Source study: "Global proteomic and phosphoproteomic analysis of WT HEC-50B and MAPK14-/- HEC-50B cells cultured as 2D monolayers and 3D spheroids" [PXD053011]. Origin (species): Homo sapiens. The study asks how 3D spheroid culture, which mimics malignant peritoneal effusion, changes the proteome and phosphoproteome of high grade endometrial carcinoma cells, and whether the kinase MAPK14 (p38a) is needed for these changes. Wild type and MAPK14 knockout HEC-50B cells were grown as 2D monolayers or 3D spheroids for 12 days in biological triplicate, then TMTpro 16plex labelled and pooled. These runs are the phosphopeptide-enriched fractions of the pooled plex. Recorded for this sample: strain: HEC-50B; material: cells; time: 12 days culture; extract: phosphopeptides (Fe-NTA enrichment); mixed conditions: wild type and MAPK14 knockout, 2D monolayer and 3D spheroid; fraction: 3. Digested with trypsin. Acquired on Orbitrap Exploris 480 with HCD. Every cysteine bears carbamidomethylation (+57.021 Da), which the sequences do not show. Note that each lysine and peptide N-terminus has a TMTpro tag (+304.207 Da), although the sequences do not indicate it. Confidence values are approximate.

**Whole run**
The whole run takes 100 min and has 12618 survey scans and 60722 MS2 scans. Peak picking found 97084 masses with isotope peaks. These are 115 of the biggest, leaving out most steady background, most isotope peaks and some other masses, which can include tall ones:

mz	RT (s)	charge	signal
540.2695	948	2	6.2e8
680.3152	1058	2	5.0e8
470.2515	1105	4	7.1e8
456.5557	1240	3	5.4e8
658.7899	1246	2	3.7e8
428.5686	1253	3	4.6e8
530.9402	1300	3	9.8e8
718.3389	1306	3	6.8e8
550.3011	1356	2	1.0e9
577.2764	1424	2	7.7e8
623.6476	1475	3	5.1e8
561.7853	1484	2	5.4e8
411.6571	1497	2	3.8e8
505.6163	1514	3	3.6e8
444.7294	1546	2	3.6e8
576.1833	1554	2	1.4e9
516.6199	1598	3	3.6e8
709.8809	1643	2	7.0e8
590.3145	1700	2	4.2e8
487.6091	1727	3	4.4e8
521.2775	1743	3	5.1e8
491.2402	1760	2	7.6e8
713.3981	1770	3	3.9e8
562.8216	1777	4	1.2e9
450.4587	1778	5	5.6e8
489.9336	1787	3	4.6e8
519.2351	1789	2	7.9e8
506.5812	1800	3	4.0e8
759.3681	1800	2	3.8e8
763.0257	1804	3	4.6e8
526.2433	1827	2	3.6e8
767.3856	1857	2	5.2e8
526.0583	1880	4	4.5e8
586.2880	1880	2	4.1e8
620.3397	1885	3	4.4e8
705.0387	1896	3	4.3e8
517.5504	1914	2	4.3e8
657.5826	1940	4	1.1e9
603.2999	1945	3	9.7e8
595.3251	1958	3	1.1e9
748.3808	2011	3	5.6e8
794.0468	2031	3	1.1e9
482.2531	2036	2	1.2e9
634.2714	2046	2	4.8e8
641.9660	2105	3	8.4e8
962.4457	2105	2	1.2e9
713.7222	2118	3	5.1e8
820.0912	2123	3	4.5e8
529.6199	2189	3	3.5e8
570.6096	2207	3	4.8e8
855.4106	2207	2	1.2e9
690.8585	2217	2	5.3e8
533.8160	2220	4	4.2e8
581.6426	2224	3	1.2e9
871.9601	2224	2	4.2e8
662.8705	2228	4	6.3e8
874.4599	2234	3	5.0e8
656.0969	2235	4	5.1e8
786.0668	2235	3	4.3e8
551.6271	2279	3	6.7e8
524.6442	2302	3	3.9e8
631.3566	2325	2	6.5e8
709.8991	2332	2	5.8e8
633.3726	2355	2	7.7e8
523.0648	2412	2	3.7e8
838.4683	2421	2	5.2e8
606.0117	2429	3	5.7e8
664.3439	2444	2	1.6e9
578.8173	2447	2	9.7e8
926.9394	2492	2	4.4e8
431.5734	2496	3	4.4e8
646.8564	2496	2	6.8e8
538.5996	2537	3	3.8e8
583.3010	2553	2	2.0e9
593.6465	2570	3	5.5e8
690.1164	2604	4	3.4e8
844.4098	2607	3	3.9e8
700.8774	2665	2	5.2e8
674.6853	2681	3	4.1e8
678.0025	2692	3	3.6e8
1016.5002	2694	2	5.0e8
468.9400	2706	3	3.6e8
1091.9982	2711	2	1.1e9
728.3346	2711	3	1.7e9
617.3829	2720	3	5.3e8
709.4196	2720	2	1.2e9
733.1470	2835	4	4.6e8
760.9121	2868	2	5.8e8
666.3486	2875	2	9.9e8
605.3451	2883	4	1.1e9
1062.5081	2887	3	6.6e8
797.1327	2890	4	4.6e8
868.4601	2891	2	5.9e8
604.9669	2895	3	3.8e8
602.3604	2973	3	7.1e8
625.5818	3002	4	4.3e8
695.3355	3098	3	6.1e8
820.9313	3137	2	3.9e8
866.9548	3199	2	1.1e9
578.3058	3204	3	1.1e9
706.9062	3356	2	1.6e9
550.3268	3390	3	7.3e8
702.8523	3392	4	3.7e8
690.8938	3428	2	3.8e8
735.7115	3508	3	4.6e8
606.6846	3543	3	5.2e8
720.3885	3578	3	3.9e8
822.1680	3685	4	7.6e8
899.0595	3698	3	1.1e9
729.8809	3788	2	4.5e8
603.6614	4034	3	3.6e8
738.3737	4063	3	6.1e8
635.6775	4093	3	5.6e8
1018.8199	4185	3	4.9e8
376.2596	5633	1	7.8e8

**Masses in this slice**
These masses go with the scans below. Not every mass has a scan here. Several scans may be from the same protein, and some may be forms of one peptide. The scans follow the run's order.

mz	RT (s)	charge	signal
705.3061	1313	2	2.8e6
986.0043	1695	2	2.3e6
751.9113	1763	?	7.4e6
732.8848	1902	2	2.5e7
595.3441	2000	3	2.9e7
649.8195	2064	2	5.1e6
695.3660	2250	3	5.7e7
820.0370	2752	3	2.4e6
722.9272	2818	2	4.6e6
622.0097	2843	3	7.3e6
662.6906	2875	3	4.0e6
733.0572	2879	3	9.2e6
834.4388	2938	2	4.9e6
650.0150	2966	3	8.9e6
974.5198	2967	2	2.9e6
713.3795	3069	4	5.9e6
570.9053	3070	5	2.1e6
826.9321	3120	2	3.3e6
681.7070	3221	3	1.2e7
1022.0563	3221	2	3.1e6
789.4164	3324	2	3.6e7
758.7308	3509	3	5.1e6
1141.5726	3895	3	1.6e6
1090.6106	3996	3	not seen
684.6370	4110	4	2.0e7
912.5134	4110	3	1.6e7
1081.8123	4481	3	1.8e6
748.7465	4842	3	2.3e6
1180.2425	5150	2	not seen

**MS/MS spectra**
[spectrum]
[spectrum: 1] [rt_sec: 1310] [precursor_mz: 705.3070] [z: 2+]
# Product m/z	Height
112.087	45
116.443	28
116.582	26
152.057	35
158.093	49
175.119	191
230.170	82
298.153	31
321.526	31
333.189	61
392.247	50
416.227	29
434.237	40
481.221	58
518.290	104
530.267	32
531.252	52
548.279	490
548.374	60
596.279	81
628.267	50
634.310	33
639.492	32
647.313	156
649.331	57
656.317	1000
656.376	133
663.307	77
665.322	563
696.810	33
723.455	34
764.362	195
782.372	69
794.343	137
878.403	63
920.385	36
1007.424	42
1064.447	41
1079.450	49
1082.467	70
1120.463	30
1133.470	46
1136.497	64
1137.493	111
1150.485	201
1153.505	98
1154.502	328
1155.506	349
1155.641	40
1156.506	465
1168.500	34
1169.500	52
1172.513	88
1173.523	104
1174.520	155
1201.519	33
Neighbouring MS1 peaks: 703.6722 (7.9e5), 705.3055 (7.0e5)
Identified fragments:
Imm-R-NH3	112.087
y1-NH3	158.093
y1	175.119
y3	333.189
b1	392.247
y4-H2O	416.227
y4	434.237
b3-H3PO4	518.290
y5-H2O	530.267
y5-NH3	531.252
y5	548.279
b4-H3PO4	649.331
prec-H3PO4^2	656.317
y6	663.307
b5-H3PO4	764.362
y7	794.343
b6-H3PO4	878.403
y9-H3PO4	920.385
Match: SGS(ph)MDNTSAR (confident)
From: Protein Shroom3 (SHROOM3, Q8TF72)

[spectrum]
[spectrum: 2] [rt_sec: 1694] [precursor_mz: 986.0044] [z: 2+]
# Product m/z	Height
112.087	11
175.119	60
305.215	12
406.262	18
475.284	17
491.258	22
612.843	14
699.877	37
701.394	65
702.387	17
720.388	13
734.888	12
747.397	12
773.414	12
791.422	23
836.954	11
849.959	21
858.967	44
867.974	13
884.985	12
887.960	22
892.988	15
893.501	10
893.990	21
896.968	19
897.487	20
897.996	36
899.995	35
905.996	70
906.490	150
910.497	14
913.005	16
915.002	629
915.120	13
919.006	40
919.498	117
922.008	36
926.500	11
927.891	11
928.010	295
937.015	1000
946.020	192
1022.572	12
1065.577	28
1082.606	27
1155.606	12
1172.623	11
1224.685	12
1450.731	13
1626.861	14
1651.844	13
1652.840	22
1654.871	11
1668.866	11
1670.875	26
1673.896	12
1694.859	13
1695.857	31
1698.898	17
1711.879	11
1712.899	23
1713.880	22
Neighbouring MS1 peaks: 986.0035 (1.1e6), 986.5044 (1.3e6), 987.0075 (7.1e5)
Identified fragments:
Imm-R-NH3	112.087
y1	175.119
intact tag	305.215
b1	406.262
b2-H3PO4	475.284
y4	491.258
y11^2	612.843
y13^2	699.877
y6	701.394
b5-H3PO4	720.388
b6-H3PO4	791.422
b14-H3PO4^2	849.959
prec-H3PO4^2	937.015
y9-NH3	1065.577
y9	1082.606
y11	1224.685
b14-H3PO4	1698.898
Match: TS(ph)SSAAPQRPISTQR (likely); TSSS(ph)AAPQRPISTQR (unlikely)
The fragments leave the site open.
From: Microtubule-associated protein RP/EB family member 1 (MAPRE1, Q15691)

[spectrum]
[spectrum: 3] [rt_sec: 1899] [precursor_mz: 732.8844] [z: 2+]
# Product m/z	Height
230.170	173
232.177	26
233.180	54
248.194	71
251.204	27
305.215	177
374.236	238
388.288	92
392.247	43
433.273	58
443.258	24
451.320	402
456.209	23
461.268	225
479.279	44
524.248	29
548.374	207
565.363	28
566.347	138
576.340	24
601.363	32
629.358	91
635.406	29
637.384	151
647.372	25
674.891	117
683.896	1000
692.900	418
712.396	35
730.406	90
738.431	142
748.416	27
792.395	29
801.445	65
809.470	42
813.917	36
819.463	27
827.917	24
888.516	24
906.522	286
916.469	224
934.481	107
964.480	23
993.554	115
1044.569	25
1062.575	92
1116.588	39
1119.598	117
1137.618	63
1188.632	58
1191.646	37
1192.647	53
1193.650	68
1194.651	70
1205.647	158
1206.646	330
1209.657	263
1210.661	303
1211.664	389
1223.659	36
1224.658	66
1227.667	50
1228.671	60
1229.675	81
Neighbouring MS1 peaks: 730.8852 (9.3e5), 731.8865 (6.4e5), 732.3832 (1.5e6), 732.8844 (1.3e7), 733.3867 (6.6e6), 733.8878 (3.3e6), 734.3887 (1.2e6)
Identified fragments:
intact tag	305.215
y1	451.320
internal PATAD	456.209
b2-H3PO4	461.268
y2	566.347
b4-H3PO4	629.358
y3	637.384
prec-H3PO4^2	683.896
b5-H3PO4	730.406
y4	738.431
b6-H3PO4	801.445
y5	809.470
y6-H2O	888.516
y6	906.522
b7-H3PO4	916.469
y7	993.554
Match: S(ph)SPATADK (possible); SS(ph)PATADK (unlikely)
The fragments leave the site open.
From: Protein Shroom3 (SHROOM3, Q8TF72)

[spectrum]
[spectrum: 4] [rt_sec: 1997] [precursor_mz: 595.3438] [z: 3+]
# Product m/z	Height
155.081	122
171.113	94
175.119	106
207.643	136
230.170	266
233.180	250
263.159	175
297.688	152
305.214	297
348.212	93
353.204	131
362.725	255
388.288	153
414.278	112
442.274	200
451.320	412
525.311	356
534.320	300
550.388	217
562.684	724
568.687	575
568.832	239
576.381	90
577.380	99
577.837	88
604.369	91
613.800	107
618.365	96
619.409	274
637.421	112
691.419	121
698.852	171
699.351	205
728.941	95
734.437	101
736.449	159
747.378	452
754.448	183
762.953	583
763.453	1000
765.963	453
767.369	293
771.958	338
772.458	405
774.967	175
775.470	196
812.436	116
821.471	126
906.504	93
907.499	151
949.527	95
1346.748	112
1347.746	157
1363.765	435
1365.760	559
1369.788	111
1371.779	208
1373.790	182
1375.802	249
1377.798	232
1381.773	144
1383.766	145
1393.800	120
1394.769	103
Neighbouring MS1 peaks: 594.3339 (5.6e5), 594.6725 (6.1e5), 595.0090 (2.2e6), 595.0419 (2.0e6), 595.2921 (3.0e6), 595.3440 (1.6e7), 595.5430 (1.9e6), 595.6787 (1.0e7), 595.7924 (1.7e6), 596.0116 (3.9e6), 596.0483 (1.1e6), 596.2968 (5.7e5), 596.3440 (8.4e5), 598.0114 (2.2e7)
Identified fragments:
intact tag	305.214
y1	451.320
b4-H2O^2	525.311
b4^2	534.320
y2	550.388
prec-H3PO4^3	562.684
b5-H3PO4^2	568.832
b6-H3PO4^2	618.365
y3-H3PO4	619.409
y4-H3PO4	734.437
y5-H3PO4	821.471
y6-H3PO4	949.527
Match: KQSDS(ph)VK (likely); KQS(ph)DSVK (unlikely)
The fragments leave the site open.
From: Small EDRK-rich factor 2 (SERF2, P84101)

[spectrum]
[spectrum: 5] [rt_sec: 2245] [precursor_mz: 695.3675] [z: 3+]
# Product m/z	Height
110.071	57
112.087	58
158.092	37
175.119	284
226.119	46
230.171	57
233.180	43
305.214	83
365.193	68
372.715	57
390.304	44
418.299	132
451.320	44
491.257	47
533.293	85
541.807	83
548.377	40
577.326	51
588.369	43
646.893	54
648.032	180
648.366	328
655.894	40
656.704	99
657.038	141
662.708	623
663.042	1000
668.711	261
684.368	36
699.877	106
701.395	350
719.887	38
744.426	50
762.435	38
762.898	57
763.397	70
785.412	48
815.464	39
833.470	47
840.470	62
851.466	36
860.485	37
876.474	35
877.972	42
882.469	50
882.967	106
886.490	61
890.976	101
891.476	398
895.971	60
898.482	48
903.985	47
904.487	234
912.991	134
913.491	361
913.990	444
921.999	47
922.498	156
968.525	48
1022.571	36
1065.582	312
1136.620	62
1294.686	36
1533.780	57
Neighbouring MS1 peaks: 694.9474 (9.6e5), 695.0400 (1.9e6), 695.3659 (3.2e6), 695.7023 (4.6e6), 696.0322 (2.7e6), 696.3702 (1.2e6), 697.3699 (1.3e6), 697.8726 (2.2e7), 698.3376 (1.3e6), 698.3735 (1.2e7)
Identified fragments:
Imm-R-NH3	112.087
y1-NH3	158.092
y1	175.119
intact tag	305.214
a1	390.304
b1	418.299
y4	491.257
y9-NH3^2	533.293
y9^2	541.807
y10^2	577.326
b3-H3PO4	588.369
prec-H3PO4^3	662.708
prec-H3PO4^3 M+1	663.042
y6-NH3	684.368
y13^2	699.877
y6	701.395
b5-H3PO4	762.435
b6-H3PO4	833.470
y7-NH3	840.470
y8-NH3	968.525
y9-NH3	1065.582
y10-NH3	1136.620
y12-NH3	1294.686
Match: LTS(ph)SSAAPQRPISTQR (likely); LT(ph)SSSAAPQRPISTQR (unlikely)
The fragments leave the site open.
From: Microtubule-associated protein RP/EB family member 1 (MAPRE1, Q15691)

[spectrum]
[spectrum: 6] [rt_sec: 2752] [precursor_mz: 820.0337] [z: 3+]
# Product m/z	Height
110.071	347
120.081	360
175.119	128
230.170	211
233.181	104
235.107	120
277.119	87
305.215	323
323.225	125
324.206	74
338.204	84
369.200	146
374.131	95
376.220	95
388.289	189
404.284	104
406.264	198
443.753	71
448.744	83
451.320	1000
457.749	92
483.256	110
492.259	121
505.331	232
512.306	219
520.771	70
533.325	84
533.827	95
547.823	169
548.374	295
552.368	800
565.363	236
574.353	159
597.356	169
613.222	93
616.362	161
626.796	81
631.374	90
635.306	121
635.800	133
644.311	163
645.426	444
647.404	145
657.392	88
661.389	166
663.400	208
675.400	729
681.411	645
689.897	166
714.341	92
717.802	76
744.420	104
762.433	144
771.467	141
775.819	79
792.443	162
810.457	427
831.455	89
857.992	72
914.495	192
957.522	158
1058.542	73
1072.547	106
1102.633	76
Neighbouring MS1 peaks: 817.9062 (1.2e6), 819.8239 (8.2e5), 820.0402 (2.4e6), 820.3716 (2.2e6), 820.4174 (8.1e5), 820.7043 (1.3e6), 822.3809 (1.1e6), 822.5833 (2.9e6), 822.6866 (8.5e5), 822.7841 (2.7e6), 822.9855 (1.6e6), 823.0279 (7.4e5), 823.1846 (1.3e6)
Identified fragments:
Imm-F	120.081
internal FE	277.119
intact tag	305.215
internal SGND	374.131
b1	406.264
y1	451.320
b2	505.331
y2	552.368
b3-H3PO4	574.353
y3-H2O	663.400
b4-H3PO4	675.400
y3	681.411
b5-H3PO4	762.433
y4-H2O	792.443
y4	810.457
y5	957.522
y6	1072.547
Match: TVS(ph)TSS(ph)TSGNDFEETK (unlikely); TVS(ph)TSSTS(ph)GNDFEETK (unlikely); TVS(ph)TSST(ph)SGNDFEETK (unlikely); TVST(ph)SS(ph)TSGNDFEETK (unlikely)
The fragments leave the site open.
From: Protein Shroom3 (SHROOM3, Q8TF72)

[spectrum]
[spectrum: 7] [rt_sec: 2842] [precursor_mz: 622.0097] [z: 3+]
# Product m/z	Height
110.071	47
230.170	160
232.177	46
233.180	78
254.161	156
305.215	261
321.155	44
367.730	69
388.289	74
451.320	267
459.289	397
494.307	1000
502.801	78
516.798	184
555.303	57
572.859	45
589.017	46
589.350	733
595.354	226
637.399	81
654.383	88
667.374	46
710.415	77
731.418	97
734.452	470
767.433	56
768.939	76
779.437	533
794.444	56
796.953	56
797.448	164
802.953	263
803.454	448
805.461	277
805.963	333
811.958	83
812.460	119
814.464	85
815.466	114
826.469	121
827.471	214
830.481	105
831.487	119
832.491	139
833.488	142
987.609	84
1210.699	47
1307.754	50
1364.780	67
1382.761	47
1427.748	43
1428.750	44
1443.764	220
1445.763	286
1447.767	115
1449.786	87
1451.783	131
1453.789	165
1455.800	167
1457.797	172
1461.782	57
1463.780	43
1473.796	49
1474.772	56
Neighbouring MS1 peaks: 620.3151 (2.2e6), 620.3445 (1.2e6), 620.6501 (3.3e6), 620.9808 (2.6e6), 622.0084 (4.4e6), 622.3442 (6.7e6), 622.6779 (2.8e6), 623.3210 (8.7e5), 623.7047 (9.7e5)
Identified fragments:
internal PR	254.161
intact tag	305.215
y3^2	367.730
y1	451.320
b2	459.289
y5^2	494.307
b8-H3PO4^2	516.798
prec-H3PO4^3	589.350
y2	637.399
y9-H3PO4^2	654.383
b5	710.415
y3	734.452
b6-H3PO4	779.437
y5	987.609
y8-H3PO4	1210.699
y9-H3PO4	1307.754
y10-H3PO4	1364.780
Match: PGPPGS(ph)PRPWK (confident)
From: Chromosome alignment-maintaining phosphoprotein 1 (CHAMP1, Q96JM3)

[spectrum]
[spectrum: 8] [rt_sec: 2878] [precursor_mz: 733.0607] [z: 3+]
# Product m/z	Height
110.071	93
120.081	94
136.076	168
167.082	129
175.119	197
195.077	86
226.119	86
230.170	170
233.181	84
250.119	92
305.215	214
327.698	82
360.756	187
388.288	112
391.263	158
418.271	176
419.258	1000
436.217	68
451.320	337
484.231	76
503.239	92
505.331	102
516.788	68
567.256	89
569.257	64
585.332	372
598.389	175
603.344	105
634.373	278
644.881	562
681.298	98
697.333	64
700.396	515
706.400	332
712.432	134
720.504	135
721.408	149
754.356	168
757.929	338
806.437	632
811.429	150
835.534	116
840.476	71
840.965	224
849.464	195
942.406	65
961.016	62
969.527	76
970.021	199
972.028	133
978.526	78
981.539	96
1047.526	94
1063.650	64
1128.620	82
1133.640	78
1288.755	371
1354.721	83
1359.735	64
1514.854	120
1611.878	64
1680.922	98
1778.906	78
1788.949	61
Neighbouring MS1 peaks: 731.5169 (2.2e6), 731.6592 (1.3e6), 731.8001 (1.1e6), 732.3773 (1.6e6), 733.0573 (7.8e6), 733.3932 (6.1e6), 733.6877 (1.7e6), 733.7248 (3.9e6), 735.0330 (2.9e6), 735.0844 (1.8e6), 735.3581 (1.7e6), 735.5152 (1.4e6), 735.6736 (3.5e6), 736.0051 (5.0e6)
Identified fragments:
y1	175.119
internal PQ	226.119
intact tag	305.215
y3^2	360.756
a1	391.263
y4^2	418.271
b1	419.258
internal PQLDD	569.257
b3-H3PO4	585.332
y8^2	644.881
prec-H3PO4^3	700.396
y3	720.504
y10^2	757.929
b5-H3PO4	811.429
y4	835.534
y12-H3PO4^2	840.965
y6	1063.650
y8	1288.755
y10	1514.854
y12-H3PO4	1680.922
y12	1778.906
Match: NPS(ph)PEPQLDDIKR (probable)
From: ELL-associated factor 1 (EAF1, Q96JC9)

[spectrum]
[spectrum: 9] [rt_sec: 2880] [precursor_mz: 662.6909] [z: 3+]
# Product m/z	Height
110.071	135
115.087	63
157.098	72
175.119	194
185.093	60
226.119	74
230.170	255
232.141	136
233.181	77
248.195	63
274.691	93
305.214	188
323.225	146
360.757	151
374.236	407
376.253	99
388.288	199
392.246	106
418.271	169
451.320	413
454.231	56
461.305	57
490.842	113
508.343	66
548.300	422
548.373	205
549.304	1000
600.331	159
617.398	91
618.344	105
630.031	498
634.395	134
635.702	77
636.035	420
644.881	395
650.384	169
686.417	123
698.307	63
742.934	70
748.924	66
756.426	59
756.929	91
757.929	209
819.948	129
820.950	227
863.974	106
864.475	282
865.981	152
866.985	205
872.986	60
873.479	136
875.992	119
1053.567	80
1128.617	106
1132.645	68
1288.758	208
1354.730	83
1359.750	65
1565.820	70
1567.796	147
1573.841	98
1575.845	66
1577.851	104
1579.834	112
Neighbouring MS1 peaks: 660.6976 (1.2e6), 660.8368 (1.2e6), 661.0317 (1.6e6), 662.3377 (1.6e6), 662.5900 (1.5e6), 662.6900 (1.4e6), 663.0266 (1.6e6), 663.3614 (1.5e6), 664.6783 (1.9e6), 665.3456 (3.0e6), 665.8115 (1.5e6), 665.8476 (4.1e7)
Relative to scan 8, this peptide measures about 211.11 Da lighter. Recurring here: that scan's y1, y3^2, y4^2, y8, y8^2 and y10^2.
Identified fragments:
y1	175.119
intact tag	305.214
y3^2	360.757
y4^2	418.271
internal PQLD	454.231
b3-H3PO4	600.331
prec-H3PO4^3	630.031
y8^2	644.881
b3	698.307
y10-H2O^2	748.924
y10^2	757.929
y8	1288.758
Match: S(ph)PEPQLDDIKR (confident)
From: ELL-associated factor 1 (EAF1, Q96JC9)

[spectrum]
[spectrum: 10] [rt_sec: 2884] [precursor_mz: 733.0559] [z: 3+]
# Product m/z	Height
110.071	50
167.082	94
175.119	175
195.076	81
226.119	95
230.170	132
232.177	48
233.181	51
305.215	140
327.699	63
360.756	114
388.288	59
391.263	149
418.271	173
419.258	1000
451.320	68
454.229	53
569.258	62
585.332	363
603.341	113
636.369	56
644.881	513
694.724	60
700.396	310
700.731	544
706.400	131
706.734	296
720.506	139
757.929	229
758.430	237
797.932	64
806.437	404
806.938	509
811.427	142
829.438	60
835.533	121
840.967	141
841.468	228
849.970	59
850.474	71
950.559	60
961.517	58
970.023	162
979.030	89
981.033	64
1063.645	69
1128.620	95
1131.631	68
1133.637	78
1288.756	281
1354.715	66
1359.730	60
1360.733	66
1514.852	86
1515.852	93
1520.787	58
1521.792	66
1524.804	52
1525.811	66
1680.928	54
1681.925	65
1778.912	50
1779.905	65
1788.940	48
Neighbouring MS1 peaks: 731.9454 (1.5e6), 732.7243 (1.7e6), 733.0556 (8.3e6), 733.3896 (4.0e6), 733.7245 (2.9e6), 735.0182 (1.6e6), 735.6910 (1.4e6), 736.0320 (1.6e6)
The same precursor as scan 8 and at about the same time. Shared peaks include scan 8's y4, y4^2, y6, y8, y8^2, y10, y10^2 and y12.
Identified fragments:
y1	175.119
internal PQ	226.119
intact tag	305.215
y3^2	360.756
a1	391.263
y4^2	418.271
b1	419.258
internal PQLD	454.229
internal PQLDD	569.258
b3-H3PO4	585.332
y8-NH3^2	636.369
y8^2	644.881
prec-H3PO4^3	700.396
prec-H3PO4^3 M+1	700.731
y3	720.506
y10^2	757.929
y10^2 M+1	758.430
b5-H3PO4	811.427
y4	835.533
y12-H3PO4^2	840.967
y12-H3PO4^2 M+1	841.468
y5	950.559
y6	1063.645
y8	1288.756
y10	1514.852
y10 M+1	1515.852
y12-H3PO4	1680.928
y12-H3PO4 M+1	1681.925
y12	1778.912
y12 M+1	1779.905
Match: NPS(ph)PEPQLDDIKR (confident)
From: ELL-associated factor 1 (EAF1, Q96JC9)

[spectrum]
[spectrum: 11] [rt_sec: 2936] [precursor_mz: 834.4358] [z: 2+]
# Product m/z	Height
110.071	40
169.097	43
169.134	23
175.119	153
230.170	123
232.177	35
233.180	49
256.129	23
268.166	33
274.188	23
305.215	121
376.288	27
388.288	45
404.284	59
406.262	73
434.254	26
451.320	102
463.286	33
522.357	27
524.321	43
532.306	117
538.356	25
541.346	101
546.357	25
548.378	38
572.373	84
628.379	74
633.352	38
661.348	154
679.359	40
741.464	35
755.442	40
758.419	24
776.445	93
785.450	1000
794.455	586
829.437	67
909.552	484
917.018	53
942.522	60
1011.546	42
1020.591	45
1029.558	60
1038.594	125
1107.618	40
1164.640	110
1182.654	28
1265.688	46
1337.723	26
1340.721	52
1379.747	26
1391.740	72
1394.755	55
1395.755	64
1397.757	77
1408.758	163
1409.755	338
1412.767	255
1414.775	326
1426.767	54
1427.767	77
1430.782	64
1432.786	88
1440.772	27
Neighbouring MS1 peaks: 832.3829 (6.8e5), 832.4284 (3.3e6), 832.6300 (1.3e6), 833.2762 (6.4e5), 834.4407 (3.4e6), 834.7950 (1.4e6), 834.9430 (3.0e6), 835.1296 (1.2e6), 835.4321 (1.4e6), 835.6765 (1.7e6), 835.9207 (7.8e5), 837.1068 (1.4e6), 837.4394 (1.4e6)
Identified fragments:
internal PA	169.097
y1	175.119
internal SPA	256.129
internal PAV	268.166
y2	274.188
intact tag	305.215
b1	406.262
b2	463.286
y5-NH3	524.321
b3-H3PO4	532.306
y5	541.346
y6	628.379
b4-H3PO4	661.348
y7	741.464
prec-H3PO4^2	785.450
b6-H3PO4	829.437
y9	909.552
b7-H3PO4	942.522
y10-H2O	1020.591
b8-H3PO4	1029.558
y10	1038.594
y11-H3PO4	1107.618
y12-H3PO4	1164.640
Match: TGS(ph)EPALSPAVVR (confident)
From: Breast cancer anti-estrogen resistance protein 3 (BCAR3, O75815)

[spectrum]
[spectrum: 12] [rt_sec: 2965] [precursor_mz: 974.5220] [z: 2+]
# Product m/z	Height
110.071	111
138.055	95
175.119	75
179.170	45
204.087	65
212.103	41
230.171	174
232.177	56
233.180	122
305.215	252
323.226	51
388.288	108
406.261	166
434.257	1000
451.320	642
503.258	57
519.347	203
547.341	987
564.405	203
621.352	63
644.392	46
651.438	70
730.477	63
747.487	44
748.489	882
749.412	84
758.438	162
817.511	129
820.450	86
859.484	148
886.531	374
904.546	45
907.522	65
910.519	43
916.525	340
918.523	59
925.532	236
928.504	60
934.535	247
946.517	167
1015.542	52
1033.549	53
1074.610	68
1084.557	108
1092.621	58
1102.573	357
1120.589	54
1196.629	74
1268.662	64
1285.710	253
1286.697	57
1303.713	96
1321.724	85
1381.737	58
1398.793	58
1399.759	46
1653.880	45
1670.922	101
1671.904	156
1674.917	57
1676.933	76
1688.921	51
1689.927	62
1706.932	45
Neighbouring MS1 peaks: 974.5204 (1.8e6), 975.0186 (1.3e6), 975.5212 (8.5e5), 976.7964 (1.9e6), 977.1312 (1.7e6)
Identified fragments:
internal PN	212.103
intact tag	305.215
a1	406.261
b1	434.257
y1	451.320
a2	519.347
b2	547.341
y2	564.405
b3	644.392
y3	651.438
y4-H2O	730.477
y4	748.489
b4	758.438
y5-H3PO4	817.511
b5	859.484
y6-H3PO4	904.546
a6	918.523
prec-H3PO4^2	925.532
b6-H2O	928.504
b6	946.517
b7-H2O	1015.542
b7	1033.549
y8-H3PO4	1092.621
b8-H3PO4	1102.573
y10-H3PO4	1303.713
Match: ELPNTSSS(ph)PSLK (confident)
From: Transcription factor SOX-13 (SOX13, Q9UN79)

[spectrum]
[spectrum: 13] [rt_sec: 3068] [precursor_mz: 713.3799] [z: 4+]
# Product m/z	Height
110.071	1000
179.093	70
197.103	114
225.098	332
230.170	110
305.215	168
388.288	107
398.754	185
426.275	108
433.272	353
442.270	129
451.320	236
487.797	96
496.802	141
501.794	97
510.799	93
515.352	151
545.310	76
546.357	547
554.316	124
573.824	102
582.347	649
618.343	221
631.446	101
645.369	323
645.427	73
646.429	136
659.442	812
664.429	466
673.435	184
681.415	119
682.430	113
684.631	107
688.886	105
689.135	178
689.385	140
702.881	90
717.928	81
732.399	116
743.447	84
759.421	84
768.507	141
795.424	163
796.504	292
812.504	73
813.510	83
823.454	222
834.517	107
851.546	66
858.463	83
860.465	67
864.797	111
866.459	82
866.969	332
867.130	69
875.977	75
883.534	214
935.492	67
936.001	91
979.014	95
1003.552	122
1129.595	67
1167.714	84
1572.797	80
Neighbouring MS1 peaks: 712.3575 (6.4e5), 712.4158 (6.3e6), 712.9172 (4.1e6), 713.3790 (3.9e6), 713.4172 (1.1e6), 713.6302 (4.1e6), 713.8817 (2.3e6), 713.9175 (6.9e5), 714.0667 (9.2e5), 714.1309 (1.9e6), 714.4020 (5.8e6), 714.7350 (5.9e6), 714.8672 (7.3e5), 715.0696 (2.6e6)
Identified fragments:
Imm-H	110.071
internal HS-CO	197.103
internal HS	225.098
intact tag	305.215
b4^2	398.754
y4^2	426.275
b1	433.272
b5^2	442.270
y1	451.320
b6-H2O^2	501.794
b6^2	510.799
b7-H2O^2	545.310
b2	546.357
b7^2	554.316
b8-H2O^2	573.824
y7^2	582.347
b9^2	618.343
a3	631.446
y9-H3PO4^2	645.369
b3	659.442
prec-H3PO4^4	688.886
prec-H3PO4^4 M+1	689.135
prec-H3PO4^4 M+2	689.385
y10-H3PO4^2	702.881
b11^2	732.399
y11-H3PO4^2	759.421
a4	768.507
b13-H3PO4^2	795.424
b4	796.504
y13-H3PO4^2	823.454
y4-NH3	834.517
y4	851.546
y14-H3PO4^2	866.969
b5	883.534
y15-H3PO4^2	935.492
y15-H3PO4^2 M+1	936.001
y16-H3PO4^2	979.014
Match: QLLHSHSGALDGS(ph)PNTPFRK (confident)
From: Transcription factor SOX-13 (SOX13, Q9UN79)

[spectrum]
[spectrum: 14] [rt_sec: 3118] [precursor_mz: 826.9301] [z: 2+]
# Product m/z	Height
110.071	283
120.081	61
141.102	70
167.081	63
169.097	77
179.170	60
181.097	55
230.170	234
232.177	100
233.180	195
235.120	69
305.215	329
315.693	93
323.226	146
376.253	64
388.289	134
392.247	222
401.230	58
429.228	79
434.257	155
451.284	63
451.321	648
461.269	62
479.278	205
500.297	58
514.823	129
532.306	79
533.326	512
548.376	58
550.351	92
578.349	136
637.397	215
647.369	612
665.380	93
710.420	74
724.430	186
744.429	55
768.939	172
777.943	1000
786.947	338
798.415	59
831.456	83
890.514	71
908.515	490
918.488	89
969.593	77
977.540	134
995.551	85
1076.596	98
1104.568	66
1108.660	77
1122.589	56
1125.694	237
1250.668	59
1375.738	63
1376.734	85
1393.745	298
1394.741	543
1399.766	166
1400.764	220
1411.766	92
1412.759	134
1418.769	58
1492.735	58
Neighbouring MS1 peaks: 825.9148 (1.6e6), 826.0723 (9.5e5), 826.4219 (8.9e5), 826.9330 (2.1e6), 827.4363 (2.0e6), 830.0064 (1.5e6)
Identified fragments:
intact tag	305.215
b1	392.247
a2	451.284
y1	451.321
b2-H2O	461.269
b2	479.278
a3	550.351
b3	578.349
y2	637.397
b4-H3PO4	647.369
y3	724.430
prec-H3PO4^2	777.943
b6-H3PO4	831.456
y5	908.515
b7-H3PO4	918.488
y6-H3PO4	977.540
y7-H3PO4	1076.596
b8-H3PO4	1104.568
Match: SSVS(ph)PSSWK (probable)
From: Chromosome alignment-maintaining phosphoprotein 1 (CHAMP1, Q96JM3)

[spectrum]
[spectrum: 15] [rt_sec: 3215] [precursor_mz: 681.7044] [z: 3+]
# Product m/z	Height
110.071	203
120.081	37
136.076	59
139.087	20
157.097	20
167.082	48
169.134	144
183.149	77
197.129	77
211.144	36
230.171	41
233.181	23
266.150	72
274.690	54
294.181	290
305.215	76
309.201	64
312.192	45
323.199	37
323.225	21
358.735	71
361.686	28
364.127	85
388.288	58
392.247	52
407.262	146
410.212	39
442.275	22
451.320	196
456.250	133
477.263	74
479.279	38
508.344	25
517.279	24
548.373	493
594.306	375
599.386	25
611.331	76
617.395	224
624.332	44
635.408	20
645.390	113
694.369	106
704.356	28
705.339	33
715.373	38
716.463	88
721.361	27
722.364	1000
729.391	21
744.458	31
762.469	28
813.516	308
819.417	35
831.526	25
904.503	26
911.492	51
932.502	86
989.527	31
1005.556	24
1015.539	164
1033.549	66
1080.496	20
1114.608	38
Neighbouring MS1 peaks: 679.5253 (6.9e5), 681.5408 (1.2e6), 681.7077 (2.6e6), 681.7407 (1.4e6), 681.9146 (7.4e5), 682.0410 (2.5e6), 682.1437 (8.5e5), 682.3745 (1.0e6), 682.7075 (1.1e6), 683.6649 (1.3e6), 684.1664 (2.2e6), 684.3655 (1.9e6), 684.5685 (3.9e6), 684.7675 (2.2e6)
Identified fragments:
internal VP-CO	169.134
internal PL-CO	183.149
internal VP	197.129
internal PL	211.144
y2^2	274.690
internal PLT-H2O	294.181
intact tag	305.215
y3-H3PO4^2	309.201
internal PLT	312.192
y4-H3PO4^2	358.735
internal PVS(ph)	364.127
b1	392.247
y5-H3PO4^2	407.262
y1	451.320
y5^2	456.250
b2	479.279
y2	548.373
b3	594.306
y3-H3PO4	617.395
a4	694.369
b4-H2O	704.356
b4-NH3	705.339
y3	715.373
y4-H3PO4	716.463
b4	722.364
y5-H3PO4	813.516
b5	819.417
a6	904.503
y5	911.492
b6	932.502
a7	1005.556
b7-H2O	1015.539
b7	1033.549
b8-H2O	1114.608
Match: SSDQPLTVPVS(ph)PK (confident)
From: Targeting protein for Xklp2 (TPX2, Q9ULW0)

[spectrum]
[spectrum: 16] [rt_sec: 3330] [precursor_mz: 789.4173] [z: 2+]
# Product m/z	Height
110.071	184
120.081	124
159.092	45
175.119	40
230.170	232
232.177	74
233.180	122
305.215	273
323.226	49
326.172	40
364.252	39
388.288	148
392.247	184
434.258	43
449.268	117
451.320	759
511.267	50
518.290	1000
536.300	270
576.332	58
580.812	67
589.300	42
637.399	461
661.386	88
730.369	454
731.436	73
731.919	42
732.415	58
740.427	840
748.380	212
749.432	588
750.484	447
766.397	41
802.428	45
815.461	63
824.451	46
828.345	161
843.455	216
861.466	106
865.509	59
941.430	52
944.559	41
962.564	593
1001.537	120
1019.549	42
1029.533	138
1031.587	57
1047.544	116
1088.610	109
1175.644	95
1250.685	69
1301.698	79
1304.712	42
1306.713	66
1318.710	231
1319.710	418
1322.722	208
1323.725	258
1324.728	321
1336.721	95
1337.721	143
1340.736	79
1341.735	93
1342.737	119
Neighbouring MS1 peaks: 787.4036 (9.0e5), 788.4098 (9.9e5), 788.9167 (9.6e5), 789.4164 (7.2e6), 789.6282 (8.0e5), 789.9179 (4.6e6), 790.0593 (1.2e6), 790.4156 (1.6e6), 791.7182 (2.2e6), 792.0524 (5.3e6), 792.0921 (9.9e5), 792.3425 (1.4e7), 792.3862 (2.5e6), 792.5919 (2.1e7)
Identified fragments:
Imm-W	159.092
intact tag	305.215
internal PDL	326.172
a1	364.252
b1	392.247
b2	449.268
y1	451.320
b3-H3PO4	518.290
y2	637.399
b5-H3PO4	730.369
prec-H3PO4^2	740.427
y3	750.484
b5	828.345
b6-H3PO4	843.455
y4	865.509
b6	941.430
y5-H2O	944.559
y5	962.564
b7-H3PO4	1029.533
y6-H3PO4	1031.587
y7-H3PO4	1088.610
Match: SGS(ph)PDLWK (confident)
From: Chromosome alignment-maintaining phosphoprotein 1 (CHAMP1, Q96JM3)

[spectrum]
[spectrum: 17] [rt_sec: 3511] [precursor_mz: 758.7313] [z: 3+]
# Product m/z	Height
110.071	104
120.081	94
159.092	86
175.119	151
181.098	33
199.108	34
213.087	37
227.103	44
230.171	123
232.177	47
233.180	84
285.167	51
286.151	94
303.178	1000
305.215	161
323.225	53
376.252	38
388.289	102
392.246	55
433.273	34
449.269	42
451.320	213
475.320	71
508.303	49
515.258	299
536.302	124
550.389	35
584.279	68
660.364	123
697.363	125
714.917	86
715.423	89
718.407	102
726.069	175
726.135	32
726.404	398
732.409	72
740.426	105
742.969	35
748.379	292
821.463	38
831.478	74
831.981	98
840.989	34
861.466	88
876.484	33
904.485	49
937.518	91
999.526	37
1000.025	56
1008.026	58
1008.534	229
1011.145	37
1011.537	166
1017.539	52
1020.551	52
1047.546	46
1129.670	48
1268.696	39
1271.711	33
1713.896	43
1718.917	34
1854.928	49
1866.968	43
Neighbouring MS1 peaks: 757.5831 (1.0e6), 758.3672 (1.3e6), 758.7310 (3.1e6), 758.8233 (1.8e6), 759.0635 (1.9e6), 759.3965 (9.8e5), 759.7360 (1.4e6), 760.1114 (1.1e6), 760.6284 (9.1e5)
Identified fragments:
Imm-W	159.092
y1	175.119
internal PD	213.087
y2-H2O	285.167
y2-NH3	286.151
y2	303.178
intact tag	305.215
b1	392.246
b2	449.269
a3	508.303
y4	515.258
b3	536.302
y5-H3PO4	584.279
y6-H3PO4	697.363
y9-H3PO4^2	714.917
y9-H3PO4^2 M+1	715.423
prec-H3PO4^3	726.069
prec-H3PO4^3 M+1	726.404
b8^2	740.426
b5	748.379
b10-H3PO4^2	831.478
b10-H3PO4^2 M+1	831.981
b6	861.466
b12-H3PO4^2	937.518
b7	1047.546
y7-H3PO4	1129.670
Match: SGSPDLWKLS(ph)PDQR (confident)
From: Chromosome alignment-maintaining phosphoprotein 1 (CHAMP1, Q96JM3)

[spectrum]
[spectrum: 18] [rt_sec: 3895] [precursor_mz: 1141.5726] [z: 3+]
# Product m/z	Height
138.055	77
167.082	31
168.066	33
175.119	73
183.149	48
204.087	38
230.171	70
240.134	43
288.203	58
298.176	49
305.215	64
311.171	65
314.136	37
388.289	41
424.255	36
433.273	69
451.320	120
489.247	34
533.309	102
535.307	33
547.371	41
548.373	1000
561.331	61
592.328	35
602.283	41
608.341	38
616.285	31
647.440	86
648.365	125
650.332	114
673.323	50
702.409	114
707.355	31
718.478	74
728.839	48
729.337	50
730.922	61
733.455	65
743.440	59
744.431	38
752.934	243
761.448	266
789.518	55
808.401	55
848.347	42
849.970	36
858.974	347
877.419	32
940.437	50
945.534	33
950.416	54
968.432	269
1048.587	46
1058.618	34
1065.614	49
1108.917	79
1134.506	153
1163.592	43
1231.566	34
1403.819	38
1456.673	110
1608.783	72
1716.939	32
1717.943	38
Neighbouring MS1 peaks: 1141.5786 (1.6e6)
Identified fragments:
y1	175.119
y2	288.203
internal SLP	298.176
intact tag	305.215
internal PDT	314.136
b1	433.273
y10-H3PO4^2	533.309
b2	561.331
b3	648.365
y14-H3PO4^2	702.409
y5-NH3	707.355
a4	733.455
b4-H2O	743.440
y15-H3PO4^2	752.934
b4	761.448
y17-H3PO4^2	858.974
b6	945.534
b7	1058.618
y10-H3PO4	1065.614
prec-H3PO4^3	1108.917
y10	1163.592
y14-H3PO4	1403.819
b12	1608.783
y17-H3PO4	1716.939
y17-H3PO4 M+1	1717.943
Match: QQSLPSLCSTSDPDTPLGAPSTPGRIS(ph)LR (unlikely); QQSLPSLCSTSDPDTPLGAPST(ph)PGRISLR (unlikely); QQSLPSLCSTSDPDTPLGAPS(ph)TPGRISLR (unlikely)
The fragments leave the site open.
From: Protein Shroom3 (SHROOM3, Q8TF72)

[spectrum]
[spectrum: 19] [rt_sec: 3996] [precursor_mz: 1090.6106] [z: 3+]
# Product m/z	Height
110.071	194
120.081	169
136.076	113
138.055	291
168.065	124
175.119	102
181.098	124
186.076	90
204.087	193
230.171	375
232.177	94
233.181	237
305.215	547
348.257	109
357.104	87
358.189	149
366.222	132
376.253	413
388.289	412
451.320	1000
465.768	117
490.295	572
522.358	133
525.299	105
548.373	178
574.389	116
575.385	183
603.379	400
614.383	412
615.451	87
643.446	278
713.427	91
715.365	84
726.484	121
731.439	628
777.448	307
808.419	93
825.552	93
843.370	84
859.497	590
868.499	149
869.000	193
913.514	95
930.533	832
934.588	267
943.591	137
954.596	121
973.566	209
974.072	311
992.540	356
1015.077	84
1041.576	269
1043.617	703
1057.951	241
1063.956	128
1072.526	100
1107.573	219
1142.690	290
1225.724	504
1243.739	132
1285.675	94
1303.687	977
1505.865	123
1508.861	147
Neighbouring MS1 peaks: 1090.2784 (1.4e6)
Identified fragments:
Imm-Y	136.076
intact tag	305.215
a1	348.257
b1	376.253
y1	451.320
b2	490.295
a3	575.385
b3	603.379
y2	614.383
internal PLK	643.446
b4-H2O	713.427
b4	731.439
y3	777.448
b5	859.497
y9^2	868.499
y9^2 M+1	869.000
b6-NH3	913.514
b6	930.533
b12-H3PO4^2	934.588
internal PLKPVD	954.596
y11^2	973.566
y11^2 M+1	974.072
y5	992.540
y12-H3PO4^2	1015.077
b7	1043.617
y6	1107.573
b8	1142.690
b9-H3PO4	1225.724
y8-H2O	1285.675
y8	1303.687
Match: ANLQQAIVT(ph)PLKPVDNTYYK at M+1 (confident)
From: Targeting protein for Xklp2 (TPX2, Q9ULW0)

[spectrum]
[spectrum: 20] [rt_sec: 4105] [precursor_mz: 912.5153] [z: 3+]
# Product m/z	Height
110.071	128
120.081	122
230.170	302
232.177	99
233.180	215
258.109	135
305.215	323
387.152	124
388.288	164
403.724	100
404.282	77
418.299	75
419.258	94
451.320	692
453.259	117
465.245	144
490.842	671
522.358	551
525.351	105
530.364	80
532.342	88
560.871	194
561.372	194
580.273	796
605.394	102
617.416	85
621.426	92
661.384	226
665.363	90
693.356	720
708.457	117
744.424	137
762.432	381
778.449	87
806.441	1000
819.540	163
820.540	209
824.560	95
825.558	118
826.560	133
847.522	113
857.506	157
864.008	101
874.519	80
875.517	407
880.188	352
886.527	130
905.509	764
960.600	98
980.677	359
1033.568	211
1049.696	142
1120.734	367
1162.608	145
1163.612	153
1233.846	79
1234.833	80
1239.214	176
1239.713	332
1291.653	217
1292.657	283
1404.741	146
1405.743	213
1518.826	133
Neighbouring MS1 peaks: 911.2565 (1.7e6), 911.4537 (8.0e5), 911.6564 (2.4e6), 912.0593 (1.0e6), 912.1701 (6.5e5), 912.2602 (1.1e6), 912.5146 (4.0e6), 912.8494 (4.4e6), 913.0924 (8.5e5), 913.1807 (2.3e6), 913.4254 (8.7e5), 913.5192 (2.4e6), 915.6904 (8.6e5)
Identified fragments:
internal QE	258.109
intact tag	305.215
internal QEE	387.152
y1	451.320
b1	465.245
y3^2	490.842
y4-H3PO4^2	525.351
internal PK	530.364
y5-H3PO4^2	560.871
y5-H3PO4^2 M+1	561.372
b2	580.273
y6-H3PO4^2	617.416
a3	665.363
b3	693.356
a4	778.449
b4	806.441
b5	905.509
y3	980.677
b6	1033.568
y4-H3PO4	1049.696
y5-H3PO4	1120.734
b7	1162.608
b7 M+1	1163.612
b8	1291.653
b8 M+1	1292.657
b9	1404.741
b9 M+1	1405.743
Match: CDILVQEELLAS(ph)PKK (confident)
From: Chromosome alignment-maintaining phosphoprotein 1 (CHAMP1, Q96JM3)

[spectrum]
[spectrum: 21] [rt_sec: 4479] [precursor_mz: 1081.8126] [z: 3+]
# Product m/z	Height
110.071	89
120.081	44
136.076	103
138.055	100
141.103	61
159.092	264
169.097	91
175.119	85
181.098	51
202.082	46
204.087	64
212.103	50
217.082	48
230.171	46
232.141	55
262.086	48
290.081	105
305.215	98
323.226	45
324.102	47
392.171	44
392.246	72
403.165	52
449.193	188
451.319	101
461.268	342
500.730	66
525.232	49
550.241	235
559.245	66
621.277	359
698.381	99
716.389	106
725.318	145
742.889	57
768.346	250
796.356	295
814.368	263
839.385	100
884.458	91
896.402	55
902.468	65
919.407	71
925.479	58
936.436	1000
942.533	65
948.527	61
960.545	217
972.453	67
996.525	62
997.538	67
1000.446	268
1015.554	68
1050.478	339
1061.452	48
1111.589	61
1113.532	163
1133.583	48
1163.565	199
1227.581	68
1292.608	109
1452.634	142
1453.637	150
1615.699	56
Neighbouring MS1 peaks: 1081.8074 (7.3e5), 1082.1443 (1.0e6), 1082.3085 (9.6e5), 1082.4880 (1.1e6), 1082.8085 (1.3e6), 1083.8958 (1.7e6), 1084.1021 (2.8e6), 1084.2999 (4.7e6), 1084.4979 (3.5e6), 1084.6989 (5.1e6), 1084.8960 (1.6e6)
Identified fragments:
Imm-F	120.081
Imm-Y	136.076
internal PA-CO	141.103
Imm-W	159.092
internal PA	169.097
y1	175.119
internal NS	202.082
internal NP	212.103
internal SE	217.082
y2	232.141
internal CE-CO	262.086
internal CE	290.081
intact tag	305.215
internal YC	324.102
y3	392.171
b1	392.246
internal CEL	403.165
y4	449.193
b2-H3PO4	461.268
y5	550.241
b2	559.245
y6	621.277
b5-H3PO4	716.389
b4-H2O	725.318
y7	768.346
b5-H2O	796.356
b5	814.368
y8	839.385
b6-H3PO4	902.468
y9-NH3	919.407
y9	936.436
a6	972.453
b6	1000.446
b7-H3PO4	1015.554
y10	1050.478
b7	1113.532
y11	1163.565
b8	1227.581
y12	1292.608
y13	1452.634
y13 M+1	1453.637
y14	1615.699
Match: SS(ph)PSAWLNSEANYCELNPAFATGCGR (confident)
From: Breast cancer anti-estrogen resistance protein 3 (BCAR3, O75815)

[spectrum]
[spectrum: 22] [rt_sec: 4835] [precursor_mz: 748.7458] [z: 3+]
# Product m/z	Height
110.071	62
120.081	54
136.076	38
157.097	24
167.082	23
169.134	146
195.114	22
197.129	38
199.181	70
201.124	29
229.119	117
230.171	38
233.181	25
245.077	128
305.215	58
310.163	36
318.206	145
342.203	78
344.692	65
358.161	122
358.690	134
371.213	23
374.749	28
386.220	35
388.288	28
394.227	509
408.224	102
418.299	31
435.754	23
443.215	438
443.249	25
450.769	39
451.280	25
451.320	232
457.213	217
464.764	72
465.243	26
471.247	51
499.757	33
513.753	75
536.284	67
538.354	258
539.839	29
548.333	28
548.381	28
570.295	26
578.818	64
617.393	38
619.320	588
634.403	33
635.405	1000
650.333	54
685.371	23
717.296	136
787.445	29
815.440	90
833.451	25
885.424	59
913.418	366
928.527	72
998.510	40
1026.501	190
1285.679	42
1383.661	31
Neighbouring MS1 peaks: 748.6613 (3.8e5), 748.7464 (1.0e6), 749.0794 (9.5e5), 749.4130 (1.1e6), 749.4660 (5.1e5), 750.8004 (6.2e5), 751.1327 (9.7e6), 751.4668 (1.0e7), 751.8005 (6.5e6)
Identified fragments:
internal PV-CO	169.134
internal PV	197.129
internal ID-CO	201.124
internal ID	229.119
internal DE	245.077
intact tag	305.215
y3^2	318.206
internal IID	342.203
internal IDE	358.161
y4^2	374.749
y1	451.320
b1	465.243
internal IIDE	471.247
b2	536.284
y2	538.354
y3-H2O	617.393
b3-H3PO4	619.320
y3	635.405
b3	717.296
b5-H3PO4	815.440
a5	885.424
b5	913.418
b6-H3PO4	928.527
a6	998.510
b6	1026.501
b9-H3PO4	1285.679
b9	1383.661
Match: CAT(ph)PVIIDEILPSK (confident)
From: Targeting protein for Xklp2 (TPX2, Q9ULW0)

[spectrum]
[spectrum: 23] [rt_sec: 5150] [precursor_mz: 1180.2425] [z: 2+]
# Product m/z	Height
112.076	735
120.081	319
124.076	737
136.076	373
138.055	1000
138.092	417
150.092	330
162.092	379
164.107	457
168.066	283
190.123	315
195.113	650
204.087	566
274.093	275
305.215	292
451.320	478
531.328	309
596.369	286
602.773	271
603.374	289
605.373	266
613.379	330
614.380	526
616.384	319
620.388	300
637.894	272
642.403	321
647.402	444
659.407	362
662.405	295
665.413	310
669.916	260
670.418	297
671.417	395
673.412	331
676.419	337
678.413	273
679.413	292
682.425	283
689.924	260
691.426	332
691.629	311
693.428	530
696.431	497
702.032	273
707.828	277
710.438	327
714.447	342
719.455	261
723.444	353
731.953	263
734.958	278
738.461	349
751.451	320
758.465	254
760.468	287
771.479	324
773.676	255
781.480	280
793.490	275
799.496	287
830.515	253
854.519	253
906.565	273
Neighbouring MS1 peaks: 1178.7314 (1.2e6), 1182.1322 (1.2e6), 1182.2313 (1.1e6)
Identified fragments: none made
Match: unassigned

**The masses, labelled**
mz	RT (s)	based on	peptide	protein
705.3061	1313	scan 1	SGS(ph)MDNTSAR	SHROOM3
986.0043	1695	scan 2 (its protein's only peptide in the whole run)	TS(ph)SSAAPQRPISTQR (site uncertain)	MAPRE1 (rests on one peptide)
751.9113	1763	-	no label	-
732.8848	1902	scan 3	S(ph)SPATADK (site uncertain)	SHROOM3
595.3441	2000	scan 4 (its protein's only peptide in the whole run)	KQSDS(ph)VK (site uncertain)	SERF2 (rests on one peptide)
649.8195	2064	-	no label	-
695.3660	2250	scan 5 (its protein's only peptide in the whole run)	LTS(ph)SSAAPQRPISTQR (site uncertain)	MAPRE1 (rests on one peptide)
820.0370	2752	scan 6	TVS(ph)TSS(ph)TSGNDFEETK (site uncertain)	SHROOM3
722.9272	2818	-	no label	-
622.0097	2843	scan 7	PGPPGS(ph)PRPWK	CHAMP1
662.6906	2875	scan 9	S(ph)PEPQLDDIKR	EAF1
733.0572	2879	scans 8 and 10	NPS(ph)PEPQLDDIKR	EAF1
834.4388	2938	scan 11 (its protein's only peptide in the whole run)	TGS(ph)EPALSPAVVR	BCAR3 (rests on one peptide)
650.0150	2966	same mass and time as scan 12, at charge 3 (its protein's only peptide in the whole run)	ELPNTSSS(ph)PSLK	SOX13 (rests on one peptide)
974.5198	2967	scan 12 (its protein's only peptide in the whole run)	ELPNTSSS(ph)PSLK	SOX13 (rests on one peptide)
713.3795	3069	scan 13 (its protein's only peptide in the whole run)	QLLHSHSGALDGS(ph)PNTPFRK	SOX13 (rests on one peptide)
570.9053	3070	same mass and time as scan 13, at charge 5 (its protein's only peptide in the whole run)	QLLHSHSGALDGS(ph)PNTPFRK	SOX13 (rests on one peptide)
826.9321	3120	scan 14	SSVS(ph)PSSWK	CHAMP1
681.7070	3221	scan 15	SSDQPLTVPVS(ph)PK	TPX2
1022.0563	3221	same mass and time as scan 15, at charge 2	SSDQPLTVPVS(ph)PK	TPX2
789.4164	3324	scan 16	SGS(ph)PDLWK	CHAMP1
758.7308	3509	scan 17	SGSPDLWKLS(ph)PDQR	CHAMP1
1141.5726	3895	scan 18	QQSLPSLCSTSDPDTPLGAPSTPGRIS(ph)LR (site uncertain)	SHROOM3
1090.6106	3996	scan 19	ANLQQAIVT(ph)PLKPVDNTYYK at M+1	TPX2
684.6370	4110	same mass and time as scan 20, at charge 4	CDILVQEELLAS(ph)PKK	CHAMP1
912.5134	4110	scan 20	CDILVQEELLAS(ph)PKK	CHAMP1
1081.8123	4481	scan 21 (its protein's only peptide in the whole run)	SS(ph)PSAWLNSEANYCELNPAFATGCGR	BCAR3 (rests on one peptide)
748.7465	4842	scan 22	CAT(ph)PVIIDEILPSK	TPX2
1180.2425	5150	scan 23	no label	-

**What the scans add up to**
- Scans 1, 3, 6 and 18: 4 peptides of Protein Shroom3 (SHROOM3, Q8TF72). These scans cover residues 283-292, 814-829, 1242-1249 and 1460-1488 of its 1996 residues.
- Scans 2 and 5: 2 peptides of Microtubule-associated protein RP/EB family member 1 (MAPRE1, Q15691). These scans cover residues 153-168 of its 268 residues.
- Scans 7, 14, 16, 17 and 20: 5 peptides of Chromosome alignment-maintaining phosphoprotein 1 (CHAMP1, Q96JM3). These scans cover residues 314-324, 373-381, 443-456 and 592-606 of its 812 residues.
- Scans 8, 9 and 10: 2 peptides of ELL-associated factor 1 (EAF1, Q96JC9). These scans cover residues 163-175 of its 268 residues.
- Scans 11 and 21: 2 peptides of Breast cancer anti-estrogen resistance protein 3 (BCAR3, O75815). These scans cover residues 368-380 and 417-442 of its 825 residues.
- Scans 12 and 13: 2 peptides of Transcription factor SOX-13 (SOX13, Q9UN79). These scans cover residues 303-314 and 359-378 of its 622 residues.
- Scans 15, 19 and 22: 3 peptides of Targeting protein for Xklp2 (TPX2, Q9ULW0). These scans cover residues 64-83, 145-158 and 728-740 of its 747 residues.